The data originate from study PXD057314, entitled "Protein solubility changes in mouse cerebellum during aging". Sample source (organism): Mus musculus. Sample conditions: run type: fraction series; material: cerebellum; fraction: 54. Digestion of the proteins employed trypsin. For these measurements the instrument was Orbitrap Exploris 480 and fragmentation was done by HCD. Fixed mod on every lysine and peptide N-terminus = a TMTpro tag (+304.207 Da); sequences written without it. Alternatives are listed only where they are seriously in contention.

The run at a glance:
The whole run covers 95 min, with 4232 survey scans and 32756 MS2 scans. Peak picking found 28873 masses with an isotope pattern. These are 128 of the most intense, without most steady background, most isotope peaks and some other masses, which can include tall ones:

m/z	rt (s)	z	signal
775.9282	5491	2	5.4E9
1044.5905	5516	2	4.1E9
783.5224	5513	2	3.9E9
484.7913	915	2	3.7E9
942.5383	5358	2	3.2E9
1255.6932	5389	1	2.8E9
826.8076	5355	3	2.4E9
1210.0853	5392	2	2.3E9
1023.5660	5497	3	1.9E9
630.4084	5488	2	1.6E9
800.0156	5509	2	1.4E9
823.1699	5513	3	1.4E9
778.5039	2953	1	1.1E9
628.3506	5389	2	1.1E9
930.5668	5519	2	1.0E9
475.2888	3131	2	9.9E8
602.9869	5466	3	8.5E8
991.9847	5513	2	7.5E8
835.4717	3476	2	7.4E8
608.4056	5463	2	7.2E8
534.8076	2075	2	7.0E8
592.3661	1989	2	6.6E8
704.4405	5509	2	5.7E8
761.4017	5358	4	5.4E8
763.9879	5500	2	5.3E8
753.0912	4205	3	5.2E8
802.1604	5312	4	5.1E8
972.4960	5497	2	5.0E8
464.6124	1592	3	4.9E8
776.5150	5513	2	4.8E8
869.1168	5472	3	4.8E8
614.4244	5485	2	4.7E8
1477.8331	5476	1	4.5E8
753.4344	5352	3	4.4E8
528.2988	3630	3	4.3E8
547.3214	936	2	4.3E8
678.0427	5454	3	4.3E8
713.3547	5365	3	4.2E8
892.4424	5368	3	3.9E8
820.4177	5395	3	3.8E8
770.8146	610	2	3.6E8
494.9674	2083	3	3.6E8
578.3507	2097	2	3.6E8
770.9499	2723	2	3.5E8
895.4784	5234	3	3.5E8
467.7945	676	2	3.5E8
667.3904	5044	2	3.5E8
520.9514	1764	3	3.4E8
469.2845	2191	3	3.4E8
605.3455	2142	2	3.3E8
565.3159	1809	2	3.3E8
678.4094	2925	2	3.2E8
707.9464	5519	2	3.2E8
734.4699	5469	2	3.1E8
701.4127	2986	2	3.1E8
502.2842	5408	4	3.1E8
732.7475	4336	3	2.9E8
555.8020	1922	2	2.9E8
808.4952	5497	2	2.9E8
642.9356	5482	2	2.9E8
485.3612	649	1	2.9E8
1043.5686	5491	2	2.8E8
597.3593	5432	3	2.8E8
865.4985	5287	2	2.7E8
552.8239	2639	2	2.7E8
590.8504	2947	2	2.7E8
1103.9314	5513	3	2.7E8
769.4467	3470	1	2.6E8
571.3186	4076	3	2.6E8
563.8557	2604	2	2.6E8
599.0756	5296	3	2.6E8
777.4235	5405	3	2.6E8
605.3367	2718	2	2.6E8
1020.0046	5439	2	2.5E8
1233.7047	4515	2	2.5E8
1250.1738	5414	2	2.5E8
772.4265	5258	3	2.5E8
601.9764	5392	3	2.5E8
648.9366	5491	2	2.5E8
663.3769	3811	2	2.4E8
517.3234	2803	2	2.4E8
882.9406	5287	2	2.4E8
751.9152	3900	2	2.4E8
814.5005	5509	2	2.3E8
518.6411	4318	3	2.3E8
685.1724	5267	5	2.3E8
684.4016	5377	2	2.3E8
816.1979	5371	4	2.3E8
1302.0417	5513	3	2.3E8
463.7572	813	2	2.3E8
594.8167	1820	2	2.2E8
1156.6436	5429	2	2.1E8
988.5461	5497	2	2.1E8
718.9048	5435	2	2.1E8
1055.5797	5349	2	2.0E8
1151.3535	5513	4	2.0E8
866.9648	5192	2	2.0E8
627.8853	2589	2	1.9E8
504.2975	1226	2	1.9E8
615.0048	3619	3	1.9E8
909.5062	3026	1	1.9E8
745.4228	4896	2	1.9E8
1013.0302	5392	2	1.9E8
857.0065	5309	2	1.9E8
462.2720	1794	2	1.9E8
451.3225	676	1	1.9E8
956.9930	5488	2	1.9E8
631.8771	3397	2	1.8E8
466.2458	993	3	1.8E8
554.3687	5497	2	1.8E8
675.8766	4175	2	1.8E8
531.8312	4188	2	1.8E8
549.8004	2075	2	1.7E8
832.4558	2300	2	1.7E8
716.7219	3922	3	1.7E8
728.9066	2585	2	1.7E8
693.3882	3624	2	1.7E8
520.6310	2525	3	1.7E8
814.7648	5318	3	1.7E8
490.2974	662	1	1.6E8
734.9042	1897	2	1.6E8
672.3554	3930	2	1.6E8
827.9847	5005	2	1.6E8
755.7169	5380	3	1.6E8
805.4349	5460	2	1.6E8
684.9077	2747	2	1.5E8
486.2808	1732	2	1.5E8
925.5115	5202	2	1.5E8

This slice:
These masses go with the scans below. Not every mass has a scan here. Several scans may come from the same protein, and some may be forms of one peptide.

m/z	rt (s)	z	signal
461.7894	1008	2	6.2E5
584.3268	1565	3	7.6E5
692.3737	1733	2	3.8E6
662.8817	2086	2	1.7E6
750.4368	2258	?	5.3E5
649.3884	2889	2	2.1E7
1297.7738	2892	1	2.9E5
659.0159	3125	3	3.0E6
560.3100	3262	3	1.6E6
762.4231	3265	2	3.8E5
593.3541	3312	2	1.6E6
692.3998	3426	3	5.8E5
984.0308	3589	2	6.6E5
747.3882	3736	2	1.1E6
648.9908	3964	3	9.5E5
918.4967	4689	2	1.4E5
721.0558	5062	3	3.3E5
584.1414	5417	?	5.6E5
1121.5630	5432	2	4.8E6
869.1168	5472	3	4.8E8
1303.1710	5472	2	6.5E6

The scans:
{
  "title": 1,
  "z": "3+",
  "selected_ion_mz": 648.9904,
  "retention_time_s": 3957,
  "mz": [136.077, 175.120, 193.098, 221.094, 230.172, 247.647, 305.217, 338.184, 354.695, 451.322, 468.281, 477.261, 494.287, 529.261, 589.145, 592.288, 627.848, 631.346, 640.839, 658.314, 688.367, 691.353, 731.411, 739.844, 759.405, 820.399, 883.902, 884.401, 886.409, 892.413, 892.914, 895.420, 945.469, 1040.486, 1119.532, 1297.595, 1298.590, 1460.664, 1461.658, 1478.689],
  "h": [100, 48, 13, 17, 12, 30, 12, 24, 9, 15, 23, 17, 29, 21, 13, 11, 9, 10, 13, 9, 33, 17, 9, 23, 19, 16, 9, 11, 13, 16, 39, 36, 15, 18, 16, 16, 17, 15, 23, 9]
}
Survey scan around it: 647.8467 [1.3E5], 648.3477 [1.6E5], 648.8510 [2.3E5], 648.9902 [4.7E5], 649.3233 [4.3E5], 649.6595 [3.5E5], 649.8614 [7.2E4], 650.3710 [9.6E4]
Peaks accounted for: {"175.120": "y1 +R", "338.184": "y2 +Y", "494.287": "y3 +R", "247.647": "y3(2+)", "354.695": "y5(2+) +VD", "529.261": "y8(2+) +GYE", "468.281": "b1 +Y", "631.346": "b2 +Y", "688.367": "b3 +G", "759.405": "b4 +A", "945.469": "b6 +EG", "477.261": "y3-NH3", "592.288": "y4-NH3", "691.353": "y5-NH3", "820.399": "y6-NH3", "1040.486": "y8-NH3", "1297.595": "y11-NH3", "1460.664": "y12-NH3", "731.411": "a4", "193.098": "YG-CO internal", "221.094": "YG internal", "136.077": "imm(Y)", "305.217": "intact tag", "1298.590": "y11-NH3 iso1", "1461.658": "y12-NH3 iso1"}
Top hit: YYGAEGYEVDRYR
Confidence in the match: 99%
Other possibilities: none in contention

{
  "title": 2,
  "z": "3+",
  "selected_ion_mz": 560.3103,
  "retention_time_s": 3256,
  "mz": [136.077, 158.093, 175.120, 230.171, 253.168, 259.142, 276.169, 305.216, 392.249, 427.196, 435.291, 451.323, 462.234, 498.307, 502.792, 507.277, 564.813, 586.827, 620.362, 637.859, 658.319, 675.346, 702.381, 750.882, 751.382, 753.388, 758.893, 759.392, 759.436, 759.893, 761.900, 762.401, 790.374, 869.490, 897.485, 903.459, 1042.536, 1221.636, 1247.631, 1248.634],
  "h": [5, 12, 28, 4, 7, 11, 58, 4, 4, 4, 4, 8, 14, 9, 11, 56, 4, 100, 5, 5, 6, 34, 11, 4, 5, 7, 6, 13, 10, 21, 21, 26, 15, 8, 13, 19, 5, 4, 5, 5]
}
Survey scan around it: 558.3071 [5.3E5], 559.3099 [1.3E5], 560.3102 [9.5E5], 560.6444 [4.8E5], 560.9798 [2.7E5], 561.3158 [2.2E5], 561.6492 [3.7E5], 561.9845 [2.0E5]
Peaks accounted for: {"175.120": "y1 +R", "276.169": "y2 +T", "462.234": "y4 +GE", "675.346": "y6 +NV", "790.374": "y7 +D", "903.459": "y8 +L", "586.827": "y10(2+) +LR", "392.249": "b1 +S", "507.277": "b2 +D", "620.362": "b3 +L", "502.792": "b6(2+) +RLD", "637.859": "b9(2+) +NVG", "702.381": "b10(2+) +E", "158.093": "y1-NH3", "259.142": "y2-NH3", "658.319": "y6-NH3", "1042.536": "y9-NH3", "759.436": "b4-NH3", "498.307": "DLRL internal", "305.216": "intact tag"}
Top hit: SDLRLDNVGETR
Confidence in the match: 99%
Other possibilities: none in contention

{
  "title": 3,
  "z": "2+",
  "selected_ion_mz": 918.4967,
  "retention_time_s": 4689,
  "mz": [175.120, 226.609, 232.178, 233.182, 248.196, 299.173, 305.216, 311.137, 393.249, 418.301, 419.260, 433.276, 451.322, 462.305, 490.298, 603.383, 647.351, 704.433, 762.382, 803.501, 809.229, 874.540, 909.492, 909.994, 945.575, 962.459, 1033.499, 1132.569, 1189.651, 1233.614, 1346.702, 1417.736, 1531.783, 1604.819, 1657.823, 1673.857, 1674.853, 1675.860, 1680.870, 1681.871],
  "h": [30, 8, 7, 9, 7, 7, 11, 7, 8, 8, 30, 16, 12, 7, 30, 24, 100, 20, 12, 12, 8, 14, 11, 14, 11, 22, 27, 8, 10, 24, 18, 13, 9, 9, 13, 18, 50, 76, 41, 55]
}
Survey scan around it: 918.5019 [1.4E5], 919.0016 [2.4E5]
Peaks accounted for: {"175.120": "y1 +R", "647.351": "y6", "762.382": "y7 +D", "962.459": "y9 +AE", "1033.499": "y10 +A", "1132.569": "y11 +V", "1233.614": "y12 +T", "1346.702": "y13 +L", "1417.736": "y14 +A", "419.260": "b1 +N", "490.298": "b2 +A", "603.383": "b3 +L", "704.433": "b4 +T", "803.501": "b5 +V", "874.540": "b6 +A", "945.575": "b7 +A", "1189.651": "b9 +ED", "462.305": "a2", "909.492": "precursor-H2O(2+)", "909.994": "precursor-NH3(2+)", "305.216": "intact tag"}
Top hit: NALTVAAEDSGVQTR
Confidence in the match: 99%
Other possibilities: none in contention

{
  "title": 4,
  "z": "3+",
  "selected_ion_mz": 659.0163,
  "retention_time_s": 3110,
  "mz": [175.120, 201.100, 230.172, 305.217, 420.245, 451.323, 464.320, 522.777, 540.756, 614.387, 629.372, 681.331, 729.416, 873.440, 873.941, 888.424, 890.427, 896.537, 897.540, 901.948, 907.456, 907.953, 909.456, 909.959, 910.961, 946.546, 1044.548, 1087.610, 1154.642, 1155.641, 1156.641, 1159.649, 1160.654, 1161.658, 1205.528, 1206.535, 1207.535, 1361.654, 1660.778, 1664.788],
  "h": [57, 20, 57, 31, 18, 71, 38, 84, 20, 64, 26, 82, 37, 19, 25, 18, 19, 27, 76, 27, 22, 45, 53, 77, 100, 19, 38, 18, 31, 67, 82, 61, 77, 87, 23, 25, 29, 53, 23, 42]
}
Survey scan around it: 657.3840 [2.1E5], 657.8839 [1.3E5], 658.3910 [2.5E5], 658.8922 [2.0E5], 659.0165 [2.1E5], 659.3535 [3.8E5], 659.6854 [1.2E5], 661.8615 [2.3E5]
Peaks accounted for: {"451.323": "y1 +K", "614.387": "y2 +Y", "729.416": "y3 +D", "1044.548": "b7", "522.777": "b7(2+)", "1361.654": "b10 +AMD", "681.331": "b10(2+)", "629.372": "b3-NH3", "305.217": "intact tag"}
Top hit: QRGPGEDAMDYK
Confidence in the match: 90%
Other possibilities: none in contention

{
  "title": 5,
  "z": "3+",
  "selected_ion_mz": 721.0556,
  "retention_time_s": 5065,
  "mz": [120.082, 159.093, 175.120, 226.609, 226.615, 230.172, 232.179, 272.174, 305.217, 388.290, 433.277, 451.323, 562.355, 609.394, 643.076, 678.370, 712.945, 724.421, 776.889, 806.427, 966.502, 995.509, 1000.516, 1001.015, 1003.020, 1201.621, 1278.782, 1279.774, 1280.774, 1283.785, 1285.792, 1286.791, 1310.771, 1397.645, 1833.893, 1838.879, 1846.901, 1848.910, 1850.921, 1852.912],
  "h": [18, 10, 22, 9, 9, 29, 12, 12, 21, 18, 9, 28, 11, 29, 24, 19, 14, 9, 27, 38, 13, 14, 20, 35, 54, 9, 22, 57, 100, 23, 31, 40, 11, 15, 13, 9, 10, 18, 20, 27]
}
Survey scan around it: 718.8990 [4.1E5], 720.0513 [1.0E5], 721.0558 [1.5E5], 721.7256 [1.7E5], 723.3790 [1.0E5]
Peaks accounted for: {"451.323": "y1 +K", "609.394": "y3 +AS", "724.421": "y4 +D", "678.370": "y9(2+)", "562.355": "b3 +GLS", "806.427": "b5 +ED", "776.889": "b11(2+)", "120.082": "imm(F)", "305.217": "intact tag"}
Top hit: GLSEDFQRAEDASK
Confidence in the match: 90%
Other possibilities: none in contention

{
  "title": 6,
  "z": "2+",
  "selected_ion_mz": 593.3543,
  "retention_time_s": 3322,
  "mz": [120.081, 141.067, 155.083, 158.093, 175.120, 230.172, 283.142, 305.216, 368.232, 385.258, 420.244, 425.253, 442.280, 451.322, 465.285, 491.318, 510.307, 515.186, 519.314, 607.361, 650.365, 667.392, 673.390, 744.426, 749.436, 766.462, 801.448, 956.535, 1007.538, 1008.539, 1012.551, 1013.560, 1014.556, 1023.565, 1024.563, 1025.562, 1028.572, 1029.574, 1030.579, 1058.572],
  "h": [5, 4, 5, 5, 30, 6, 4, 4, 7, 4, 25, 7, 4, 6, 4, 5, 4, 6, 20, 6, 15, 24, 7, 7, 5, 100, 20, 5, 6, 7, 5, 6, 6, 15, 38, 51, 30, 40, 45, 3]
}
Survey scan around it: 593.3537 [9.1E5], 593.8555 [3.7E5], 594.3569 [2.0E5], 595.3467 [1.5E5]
Peaks accounted for: {"175.120": "y1 +R", "385.258": "y3 +PL", "442.280": "y4 +G", "667.392": "y7 +PGA", "766.462": "y8 +V", "420.244": "b1 +D", "519.314": "b2 +V", "673.390": "b4 +PG", "744.426": "b5 +A", "801.448": "b6 +G", "158.093": "y1-NH3", "368.232": "y3-NH3", "425.253": "y4-NH3", "650.365": "y7-NH3", "749.436": "y8-NH3", "491.318": "a2", "155.083": "PG internal", "283.142": "PGAG internal", "305.216": "intact tag"}
Top hit: DVPGAGPLR
Confidence in the match: 99%
Other possibilities: none in contention

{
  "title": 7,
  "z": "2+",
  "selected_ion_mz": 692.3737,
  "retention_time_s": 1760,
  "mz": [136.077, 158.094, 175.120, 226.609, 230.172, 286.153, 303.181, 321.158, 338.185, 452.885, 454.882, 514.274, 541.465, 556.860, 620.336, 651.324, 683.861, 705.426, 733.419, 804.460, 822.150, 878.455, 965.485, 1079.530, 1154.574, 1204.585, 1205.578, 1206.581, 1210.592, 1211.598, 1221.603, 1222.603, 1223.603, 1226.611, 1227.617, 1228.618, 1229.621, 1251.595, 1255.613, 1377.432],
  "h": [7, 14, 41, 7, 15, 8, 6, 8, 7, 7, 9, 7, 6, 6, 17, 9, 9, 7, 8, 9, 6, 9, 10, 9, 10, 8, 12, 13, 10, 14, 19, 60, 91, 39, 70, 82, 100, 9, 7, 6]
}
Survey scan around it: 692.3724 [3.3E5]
Peaks accounted for: {"175.120": "y1 +R", "338.185": "y2 +Y", "651.324": "y5 +AQN", "878.455": "y7 +NI", "965.485": "y8 +S", "620.336": "b3 +NSN", "733.419": "b4 +I", "804.460": "b5 +A", "158.094": "y1-NH3", "321.158": "y2-NH3", "705.426": "a4", "683.861": "precursor-NH3(2+)", "136.077": "imm(Y)"}
Top hit: NSNIAQNYR
Confidence in the match: 99%
Other possibilities: none in contention

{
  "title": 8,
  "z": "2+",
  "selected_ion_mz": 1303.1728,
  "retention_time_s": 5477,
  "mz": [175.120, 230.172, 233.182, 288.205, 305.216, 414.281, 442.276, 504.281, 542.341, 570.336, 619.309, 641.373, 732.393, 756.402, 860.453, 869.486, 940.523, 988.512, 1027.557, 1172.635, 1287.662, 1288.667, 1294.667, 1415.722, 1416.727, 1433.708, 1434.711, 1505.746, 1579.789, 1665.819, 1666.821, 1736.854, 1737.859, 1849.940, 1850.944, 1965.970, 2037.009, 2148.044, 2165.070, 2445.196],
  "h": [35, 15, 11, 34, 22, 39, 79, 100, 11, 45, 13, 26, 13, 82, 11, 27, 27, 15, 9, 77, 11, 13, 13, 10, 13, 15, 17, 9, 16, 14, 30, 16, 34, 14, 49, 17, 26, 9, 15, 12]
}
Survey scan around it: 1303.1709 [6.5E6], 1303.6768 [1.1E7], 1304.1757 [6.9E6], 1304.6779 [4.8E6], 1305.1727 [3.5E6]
Peaks accounted for: {"175.120": "y1 +R", "288.205": "y2 +L", "504.281": "y4 +SE", "619.309": "y5 +D", "732.393": "y6 +L", "860.453": "y7 +Q", "988.512": "y8 +Q", "1172.635": "y10 +AI", "1287.662": "y11 +D", "1415.722": "y12 +Q", "1665.819": "y14 +SY", "1736.854": "y15 +A", "1849.940": "y16 +I", "442.276": "b1 +H", "570.336": "b2 +Q", "641.373": "b3 +A", "756.402": "b4 +D", "869.486": "b5 +I", "940.523": "b6 +A", "1027.557": "b7 +S", "1433.708": "b10 +YQD", "414.281": "a1", "542.341": "a2", "1294.667": "precursor-NH3(2+)", "305.216": "intact tag", "1288.667": "y11 iso1", "1416.727": "y12 iso1", "1434.711": "b10 iso1"}
Top hit: HQADIASYQDAIQQLDSELR
Confidence in the match: 99%
Other possibilities: none in contention

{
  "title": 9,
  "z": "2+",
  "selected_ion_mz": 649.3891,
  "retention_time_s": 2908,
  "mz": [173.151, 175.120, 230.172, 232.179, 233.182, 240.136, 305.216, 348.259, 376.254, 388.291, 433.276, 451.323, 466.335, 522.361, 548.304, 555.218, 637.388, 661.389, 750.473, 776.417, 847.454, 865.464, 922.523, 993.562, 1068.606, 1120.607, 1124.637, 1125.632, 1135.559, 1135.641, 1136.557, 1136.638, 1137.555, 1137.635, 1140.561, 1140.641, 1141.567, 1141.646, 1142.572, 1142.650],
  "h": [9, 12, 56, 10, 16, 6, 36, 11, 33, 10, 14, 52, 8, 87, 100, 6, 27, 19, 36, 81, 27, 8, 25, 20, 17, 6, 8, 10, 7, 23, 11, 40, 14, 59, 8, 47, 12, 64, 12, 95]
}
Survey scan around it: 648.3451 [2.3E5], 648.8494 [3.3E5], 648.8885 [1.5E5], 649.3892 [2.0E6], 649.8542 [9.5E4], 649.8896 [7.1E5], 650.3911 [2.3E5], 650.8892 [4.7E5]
Peaks accounted for: {"451.323": "y1 +K", "522.361": "y2 +A", "637.388": "y3 +D", "750.473": "y4 +I", "922.523": "y6 +GD", "376.254": "b1 +A", "433.276": "b2 +G", "548.304": "b3 +D", "661.389": "b4 +I", "776.417": "b5 +D", "847.454": "b6 +A", "348.259": "a1", "305.216": "intact tag"}
Top hit: AGDIDAK
Confidence in the match: 99%
Other possibilities: none in contention

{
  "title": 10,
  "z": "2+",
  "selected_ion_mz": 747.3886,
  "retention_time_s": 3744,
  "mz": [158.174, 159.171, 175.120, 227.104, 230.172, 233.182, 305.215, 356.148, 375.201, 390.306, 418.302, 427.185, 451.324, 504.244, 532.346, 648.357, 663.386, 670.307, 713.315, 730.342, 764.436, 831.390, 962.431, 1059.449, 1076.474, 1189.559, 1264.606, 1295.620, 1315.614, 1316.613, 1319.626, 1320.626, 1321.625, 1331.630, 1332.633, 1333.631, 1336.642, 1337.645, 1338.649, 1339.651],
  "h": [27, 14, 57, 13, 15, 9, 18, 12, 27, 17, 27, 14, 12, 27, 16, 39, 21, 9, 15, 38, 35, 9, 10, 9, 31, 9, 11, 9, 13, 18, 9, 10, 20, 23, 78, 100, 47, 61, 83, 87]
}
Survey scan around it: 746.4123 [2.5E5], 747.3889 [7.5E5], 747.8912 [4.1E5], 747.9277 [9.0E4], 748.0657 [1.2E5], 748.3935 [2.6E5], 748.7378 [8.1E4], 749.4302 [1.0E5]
Peaks accounted for: {"175.120": "y1 +R", "375.201": "y3 +AE", "504.244": "y4 +E", "730.342": "y6 +PE", "831.390": "y7 +T", "962.431": "y8 +M", "1076.474": "y9 +N", "418.302": "b1 +L", "532.346": "b2 +N", "663.386": "b3 +M", "764.436": "b4 +T", "713.315": "y6-NH3", "1059.449": "y9-NH3", "390.306": "a1", "356.148": "PEE internal", "427.185": "PEEA internal", "305.215": "intact tag"}
Top hit: LNMTPEEAER
Confidence in the match: 99%
Other possibilities: none in contention

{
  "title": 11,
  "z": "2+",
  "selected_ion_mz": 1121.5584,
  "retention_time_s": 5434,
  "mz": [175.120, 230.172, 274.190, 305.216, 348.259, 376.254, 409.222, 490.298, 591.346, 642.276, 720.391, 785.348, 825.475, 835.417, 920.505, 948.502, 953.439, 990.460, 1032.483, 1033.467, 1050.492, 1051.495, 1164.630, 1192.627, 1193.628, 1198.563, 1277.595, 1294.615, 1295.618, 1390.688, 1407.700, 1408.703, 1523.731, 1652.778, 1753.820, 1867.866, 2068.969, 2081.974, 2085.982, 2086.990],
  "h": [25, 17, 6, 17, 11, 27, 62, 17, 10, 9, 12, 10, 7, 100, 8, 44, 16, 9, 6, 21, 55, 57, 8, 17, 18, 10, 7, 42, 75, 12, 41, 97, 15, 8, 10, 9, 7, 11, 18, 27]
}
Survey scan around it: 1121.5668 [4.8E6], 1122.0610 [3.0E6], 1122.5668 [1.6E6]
Peaks accounted for: {"175.120": "y1 +R", "409.222": "y3 +SF", "785.348": "y7", "953.439": "y9 +PA", "1050.492": "y10 +P", "1294.615": "y12 +PF", "1407.700": "y13 +L", "376.254": "b1 +A", "490.298": "b2 +N", "591.346": "b3 +T", "720.391": "b4 +E", "835.417": "b5 +D", "948.502": "b6 +L", "1192.627": "b8 +PF", "1032.483": "y10-H2O", "1033.467": "y10-NH3", "1277.595": "y12-NH3", "348.259": "a1", "920.505": "a6", "1164.630": "a8", "305.216": "intact tag", "1051.495": "y10 iso1", "1193.628": "b8 iso1"}
Top hit: ANTEDLPFPPASSSDSFR
Confidence in the match: 99%
Other possibilities: none in contention

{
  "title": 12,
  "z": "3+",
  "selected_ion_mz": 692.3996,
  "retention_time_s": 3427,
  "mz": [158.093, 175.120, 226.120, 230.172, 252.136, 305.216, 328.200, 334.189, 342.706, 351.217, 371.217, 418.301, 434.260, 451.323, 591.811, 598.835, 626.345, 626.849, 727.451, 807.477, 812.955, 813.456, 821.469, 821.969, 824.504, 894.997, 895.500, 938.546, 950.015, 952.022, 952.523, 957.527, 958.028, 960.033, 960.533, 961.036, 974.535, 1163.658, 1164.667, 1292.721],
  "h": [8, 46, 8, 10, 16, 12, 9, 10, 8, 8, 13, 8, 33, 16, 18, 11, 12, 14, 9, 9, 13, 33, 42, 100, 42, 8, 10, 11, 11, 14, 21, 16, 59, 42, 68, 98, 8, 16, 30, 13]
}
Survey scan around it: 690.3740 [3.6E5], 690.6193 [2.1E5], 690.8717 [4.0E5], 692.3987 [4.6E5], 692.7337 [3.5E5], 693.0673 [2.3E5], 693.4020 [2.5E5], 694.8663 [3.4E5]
Peaks accounted for: {"175.120": "y1 +R", "727.451": "y7", "824.504": "y8 +P", "938.546": "y9 +N", "1163.658": "y11 +PQ", "821.469": "y15(2+)", "434.260": "b1 +E", "626.345": "b8(2+)", "158.093": "y1-NH3", "328.200": "y3-NH3", "807.477": "y8-NH3", "812.955": "y15-NH3(2+)", "895.500": "b5-NH3", "351.217": "PPR internal", "305.216": "intact tag", "626.849": "b8(2+) iso1"}
Top hit: EPPRQPQNPPATIGIR
Confidence in the match: 90%
Other possibilities: none in contention

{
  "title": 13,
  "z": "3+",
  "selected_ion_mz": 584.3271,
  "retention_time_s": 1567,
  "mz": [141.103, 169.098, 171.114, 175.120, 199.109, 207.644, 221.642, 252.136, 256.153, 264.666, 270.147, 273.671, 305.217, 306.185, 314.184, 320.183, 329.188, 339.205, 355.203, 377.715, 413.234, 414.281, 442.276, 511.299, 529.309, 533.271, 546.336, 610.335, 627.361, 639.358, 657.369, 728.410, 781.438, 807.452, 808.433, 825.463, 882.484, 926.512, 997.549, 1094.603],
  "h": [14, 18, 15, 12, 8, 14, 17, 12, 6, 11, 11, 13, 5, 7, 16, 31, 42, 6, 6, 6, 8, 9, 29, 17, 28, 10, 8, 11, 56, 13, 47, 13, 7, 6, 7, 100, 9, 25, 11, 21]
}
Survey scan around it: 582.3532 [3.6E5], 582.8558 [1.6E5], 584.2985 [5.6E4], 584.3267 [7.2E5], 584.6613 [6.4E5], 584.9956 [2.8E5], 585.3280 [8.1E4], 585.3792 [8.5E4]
Peaks accounted for: {"175.120": "y1 +R", "627.361": "y5", "314.184": "y5(2+)", "728.410": "y6 +T", "997.549": "y9 +ATP", "1094.603": "y10 +P", "442.276": "b1 +H", "221.642": "b1(2+)", "529.309": "b2 +S", "657.369": "b3 +Q", "329.188": "b3(2+)", "377.715": "b4(2+) +P", "825.463": "b5 +A", "413.234": "b5(2+)", "926.512": "b6 +T", "610.335": "y5-NH3", "511.299": "b2-H2O", "256.153": "b2-H2O(2+)", "639.358": "b3-H2O", "320.183": "b3-H2O(2+)", "807.452": "b5-H2O", "808.433": "b5-NH3", "414.281": "a1", "141.103": "PA-CO internal", "169.098": "PA internal", "171.114": "TP-CO internal", "199.109": "TP internal", "252.136": "PAT-H2O internal", "270.147": "PAT internal", "339.205": "PLQ internal", "305.217": "intact tag"}
Top hit: HSQPATPTPLQNR
Confidence in the match: 99%
Other possibilities: none in contention

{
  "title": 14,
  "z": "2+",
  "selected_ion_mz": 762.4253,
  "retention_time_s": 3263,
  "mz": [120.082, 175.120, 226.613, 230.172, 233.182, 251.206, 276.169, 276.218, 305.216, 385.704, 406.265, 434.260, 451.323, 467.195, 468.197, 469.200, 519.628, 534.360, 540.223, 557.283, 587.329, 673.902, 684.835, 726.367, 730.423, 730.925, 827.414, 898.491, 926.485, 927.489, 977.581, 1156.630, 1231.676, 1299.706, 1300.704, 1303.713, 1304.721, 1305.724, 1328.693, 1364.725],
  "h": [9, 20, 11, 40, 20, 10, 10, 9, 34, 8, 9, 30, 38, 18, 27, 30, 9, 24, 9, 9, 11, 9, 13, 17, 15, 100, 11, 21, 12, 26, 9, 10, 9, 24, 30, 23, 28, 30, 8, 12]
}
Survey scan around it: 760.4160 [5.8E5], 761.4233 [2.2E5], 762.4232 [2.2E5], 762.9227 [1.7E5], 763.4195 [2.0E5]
Peaks accounted for: {"451.323": "y1 +K", "434.260": "b1 +E", "726.367": "b3 +YE", "827.414": "b4 +T", "926.485": "b5 +V", "534.360": "y2-CH4SO", "406.265": "a1", "898.491": "a5", "730.423": "precursor-CH4SO(2+)", "305.216": "intact tag"}
Top hit: EYETVM(ox)K
Confidence in the match: 80%
Other possibilities: something unlisted, 20%

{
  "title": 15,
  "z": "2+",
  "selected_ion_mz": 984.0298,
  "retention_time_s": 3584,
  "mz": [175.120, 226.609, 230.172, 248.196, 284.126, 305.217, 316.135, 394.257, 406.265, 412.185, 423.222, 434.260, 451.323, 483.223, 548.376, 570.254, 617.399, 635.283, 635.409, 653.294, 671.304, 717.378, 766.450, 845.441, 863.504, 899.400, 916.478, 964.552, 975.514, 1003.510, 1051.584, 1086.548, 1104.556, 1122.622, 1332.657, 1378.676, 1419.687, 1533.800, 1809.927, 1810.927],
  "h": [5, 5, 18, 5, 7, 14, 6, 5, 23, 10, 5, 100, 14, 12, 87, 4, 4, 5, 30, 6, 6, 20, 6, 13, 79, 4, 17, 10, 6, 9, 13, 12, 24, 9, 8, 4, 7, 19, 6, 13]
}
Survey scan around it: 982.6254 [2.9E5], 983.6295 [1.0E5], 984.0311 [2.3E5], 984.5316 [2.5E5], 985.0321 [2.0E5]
Peaks accounted for: {"451.323": "y1 +K", "548.376": "y2 +P", "635.409": "y3 +S", "766.450": "y4 +M", "863.504": "y5 +P", "964.552": "y6 +T", "1051.584": "y7 +S", "1122.622": "y8 +A", "1533.800": "y12", "434.260": "b1 +E", "717.378": "b4 +PGE", "845.441": "b5 +Q", "916.478": "b6 +A", "1003.510": "b7 +S", "1104.556": "b8 +T", "1332.657": "b10 +PM", "1419.687": "b11 +S", "617.399": "y3-H2O", "1086.548": "b8-H2O", "406.265": "a1", "975.514": "precursor-NH3(2+)", "284.126": "PGE internal", "316.135": "PMS internal", "412.185": "PGEQ internal", "483.223": "PGEQA internal", "570.254": "PGEQAS internal", "305.217": "intact tag"}
Top hit: EPGEQASTPMSPK
Confidence in the match: 99%
Other possibilities: none in contention

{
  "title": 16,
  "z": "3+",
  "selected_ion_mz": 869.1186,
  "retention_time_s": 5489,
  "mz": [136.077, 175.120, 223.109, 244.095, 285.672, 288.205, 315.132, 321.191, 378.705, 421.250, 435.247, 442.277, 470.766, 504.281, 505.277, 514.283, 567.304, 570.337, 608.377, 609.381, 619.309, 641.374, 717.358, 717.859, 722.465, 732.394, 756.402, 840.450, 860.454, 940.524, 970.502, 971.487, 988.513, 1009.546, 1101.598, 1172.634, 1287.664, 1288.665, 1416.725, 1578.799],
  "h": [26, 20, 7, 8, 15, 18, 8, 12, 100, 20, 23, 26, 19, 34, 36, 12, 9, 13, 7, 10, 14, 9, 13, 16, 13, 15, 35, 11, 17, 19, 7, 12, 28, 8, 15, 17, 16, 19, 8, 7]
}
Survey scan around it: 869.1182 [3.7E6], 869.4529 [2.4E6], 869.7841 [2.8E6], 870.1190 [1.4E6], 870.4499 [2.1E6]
The same neutral mass as scan 8, at another charge and at about the same time. Recurring here: scan 8's y2, y4, y5, y6, y7, y8, y10 and y11.
Peaks accounted for: {"175.120": "y1 +R", "288.205": "y2 +L", "504.281": "y4 +SE", "619.309": "y5 +D", "732.394": "y6 +L", "860.454": "y7 +Q", "988.513": "y8 +Q", "1101.598": "y9 +I", "1172.634": "y10 +A", "1287.664": "y11 +D", "1578.799": "y13 +YQ", "442.277": "b1 +H", "570.337": "b2 +Q", "285.672": "b2(2+)", "641.374": "b3 +A", "321.191": "b3(2+)", "756.402": "b4 +D", "378.705": "b4(2+)", "435.247": "b5(2+) +I", "940.524": "b6 +A", "470.766": "b6(2+)", "514.283": "b7(2+) +S", "717.358": "b10(2+) +YQD", "970.502": "y8-H2O", "971.487": "y8-NH3", "1009.546": "b7-H2O", "505.277": "b7-H2O(2+)", "244.095": "QD internal", "315.132": "QAD internal", "136.077": "imm(Y)", "717.859": "b10(2+) iso1", "1288.665": "y11 iso1"}
Top hit: HQADIASYQDAIQQLDSELR
Confidence in the match: 99%
Other possibilities: none in contention

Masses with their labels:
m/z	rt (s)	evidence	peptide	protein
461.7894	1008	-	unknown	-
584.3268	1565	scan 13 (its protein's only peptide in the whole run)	HSQPATPTPLQNR	Pdlim7 (rests on one peptide)
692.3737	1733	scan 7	NSNIAQNYR	Mtss2
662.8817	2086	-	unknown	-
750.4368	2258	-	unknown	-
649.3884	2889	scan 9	AGDIDAK	Ncdn
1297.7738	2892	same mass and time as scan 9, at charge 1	AGDIDAK	Ncdn
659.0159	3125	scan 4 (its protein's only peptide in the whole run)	QRGPGEDAMDYK	Akt2 (rests on one peptide)
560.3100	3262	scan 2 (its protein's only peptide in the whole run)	SDLRLDNVGETR	Kcnh1 (rests on one peptide)
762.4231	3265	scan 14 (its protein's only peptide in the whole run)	EYETVM(ox)K (uncertain)	Cstf3, if the peptide is right (rests on one peptide)
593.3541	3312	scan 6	DVPGAGPLR	Abcb6
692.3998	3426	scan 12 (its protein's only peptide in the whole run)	EPPRQPQNPPATIGIR	Terf2 (rests on one peptide)
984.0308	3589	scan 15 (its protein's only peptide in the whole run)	EPGEQASTPMSPK	Htt (rests on one peptide)
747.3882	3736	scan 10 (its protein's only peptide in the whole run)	LNMTPEEAER	Eif3e (rests on one peptide)
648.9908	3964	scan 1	YYGAEGYEVDRYR	Abcb6
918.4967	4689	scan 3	NALTVAAEDSGVQTR	Svil
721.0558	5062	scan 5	GLSEDFQRAEDASK	Ncdn
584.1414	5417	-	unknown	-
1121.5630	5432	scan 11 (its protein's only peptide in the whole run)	ANTEDLPFPPASSSDSFR	Pisd (rests on one peptide)
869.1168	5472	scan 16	HQADIASYQDAIQQLDSELR	Nefh
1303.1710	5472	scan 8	HQADIASYQDAIQQLDSELR	Nefh

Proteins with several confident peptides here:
- Scans 1 and 6: 2 peptides of ATP-binding cassette sub-family B member 6 (Abcb6, Q9DC29). These scans cover residues 465-477 and 576-584 of its 842 residues.
- Scans 5 and 9: 2 peptides of Neurochondrin (Ncdn, Q9Z0E0). These scans cover residues 65-71 and 224-237 of its 729 residues.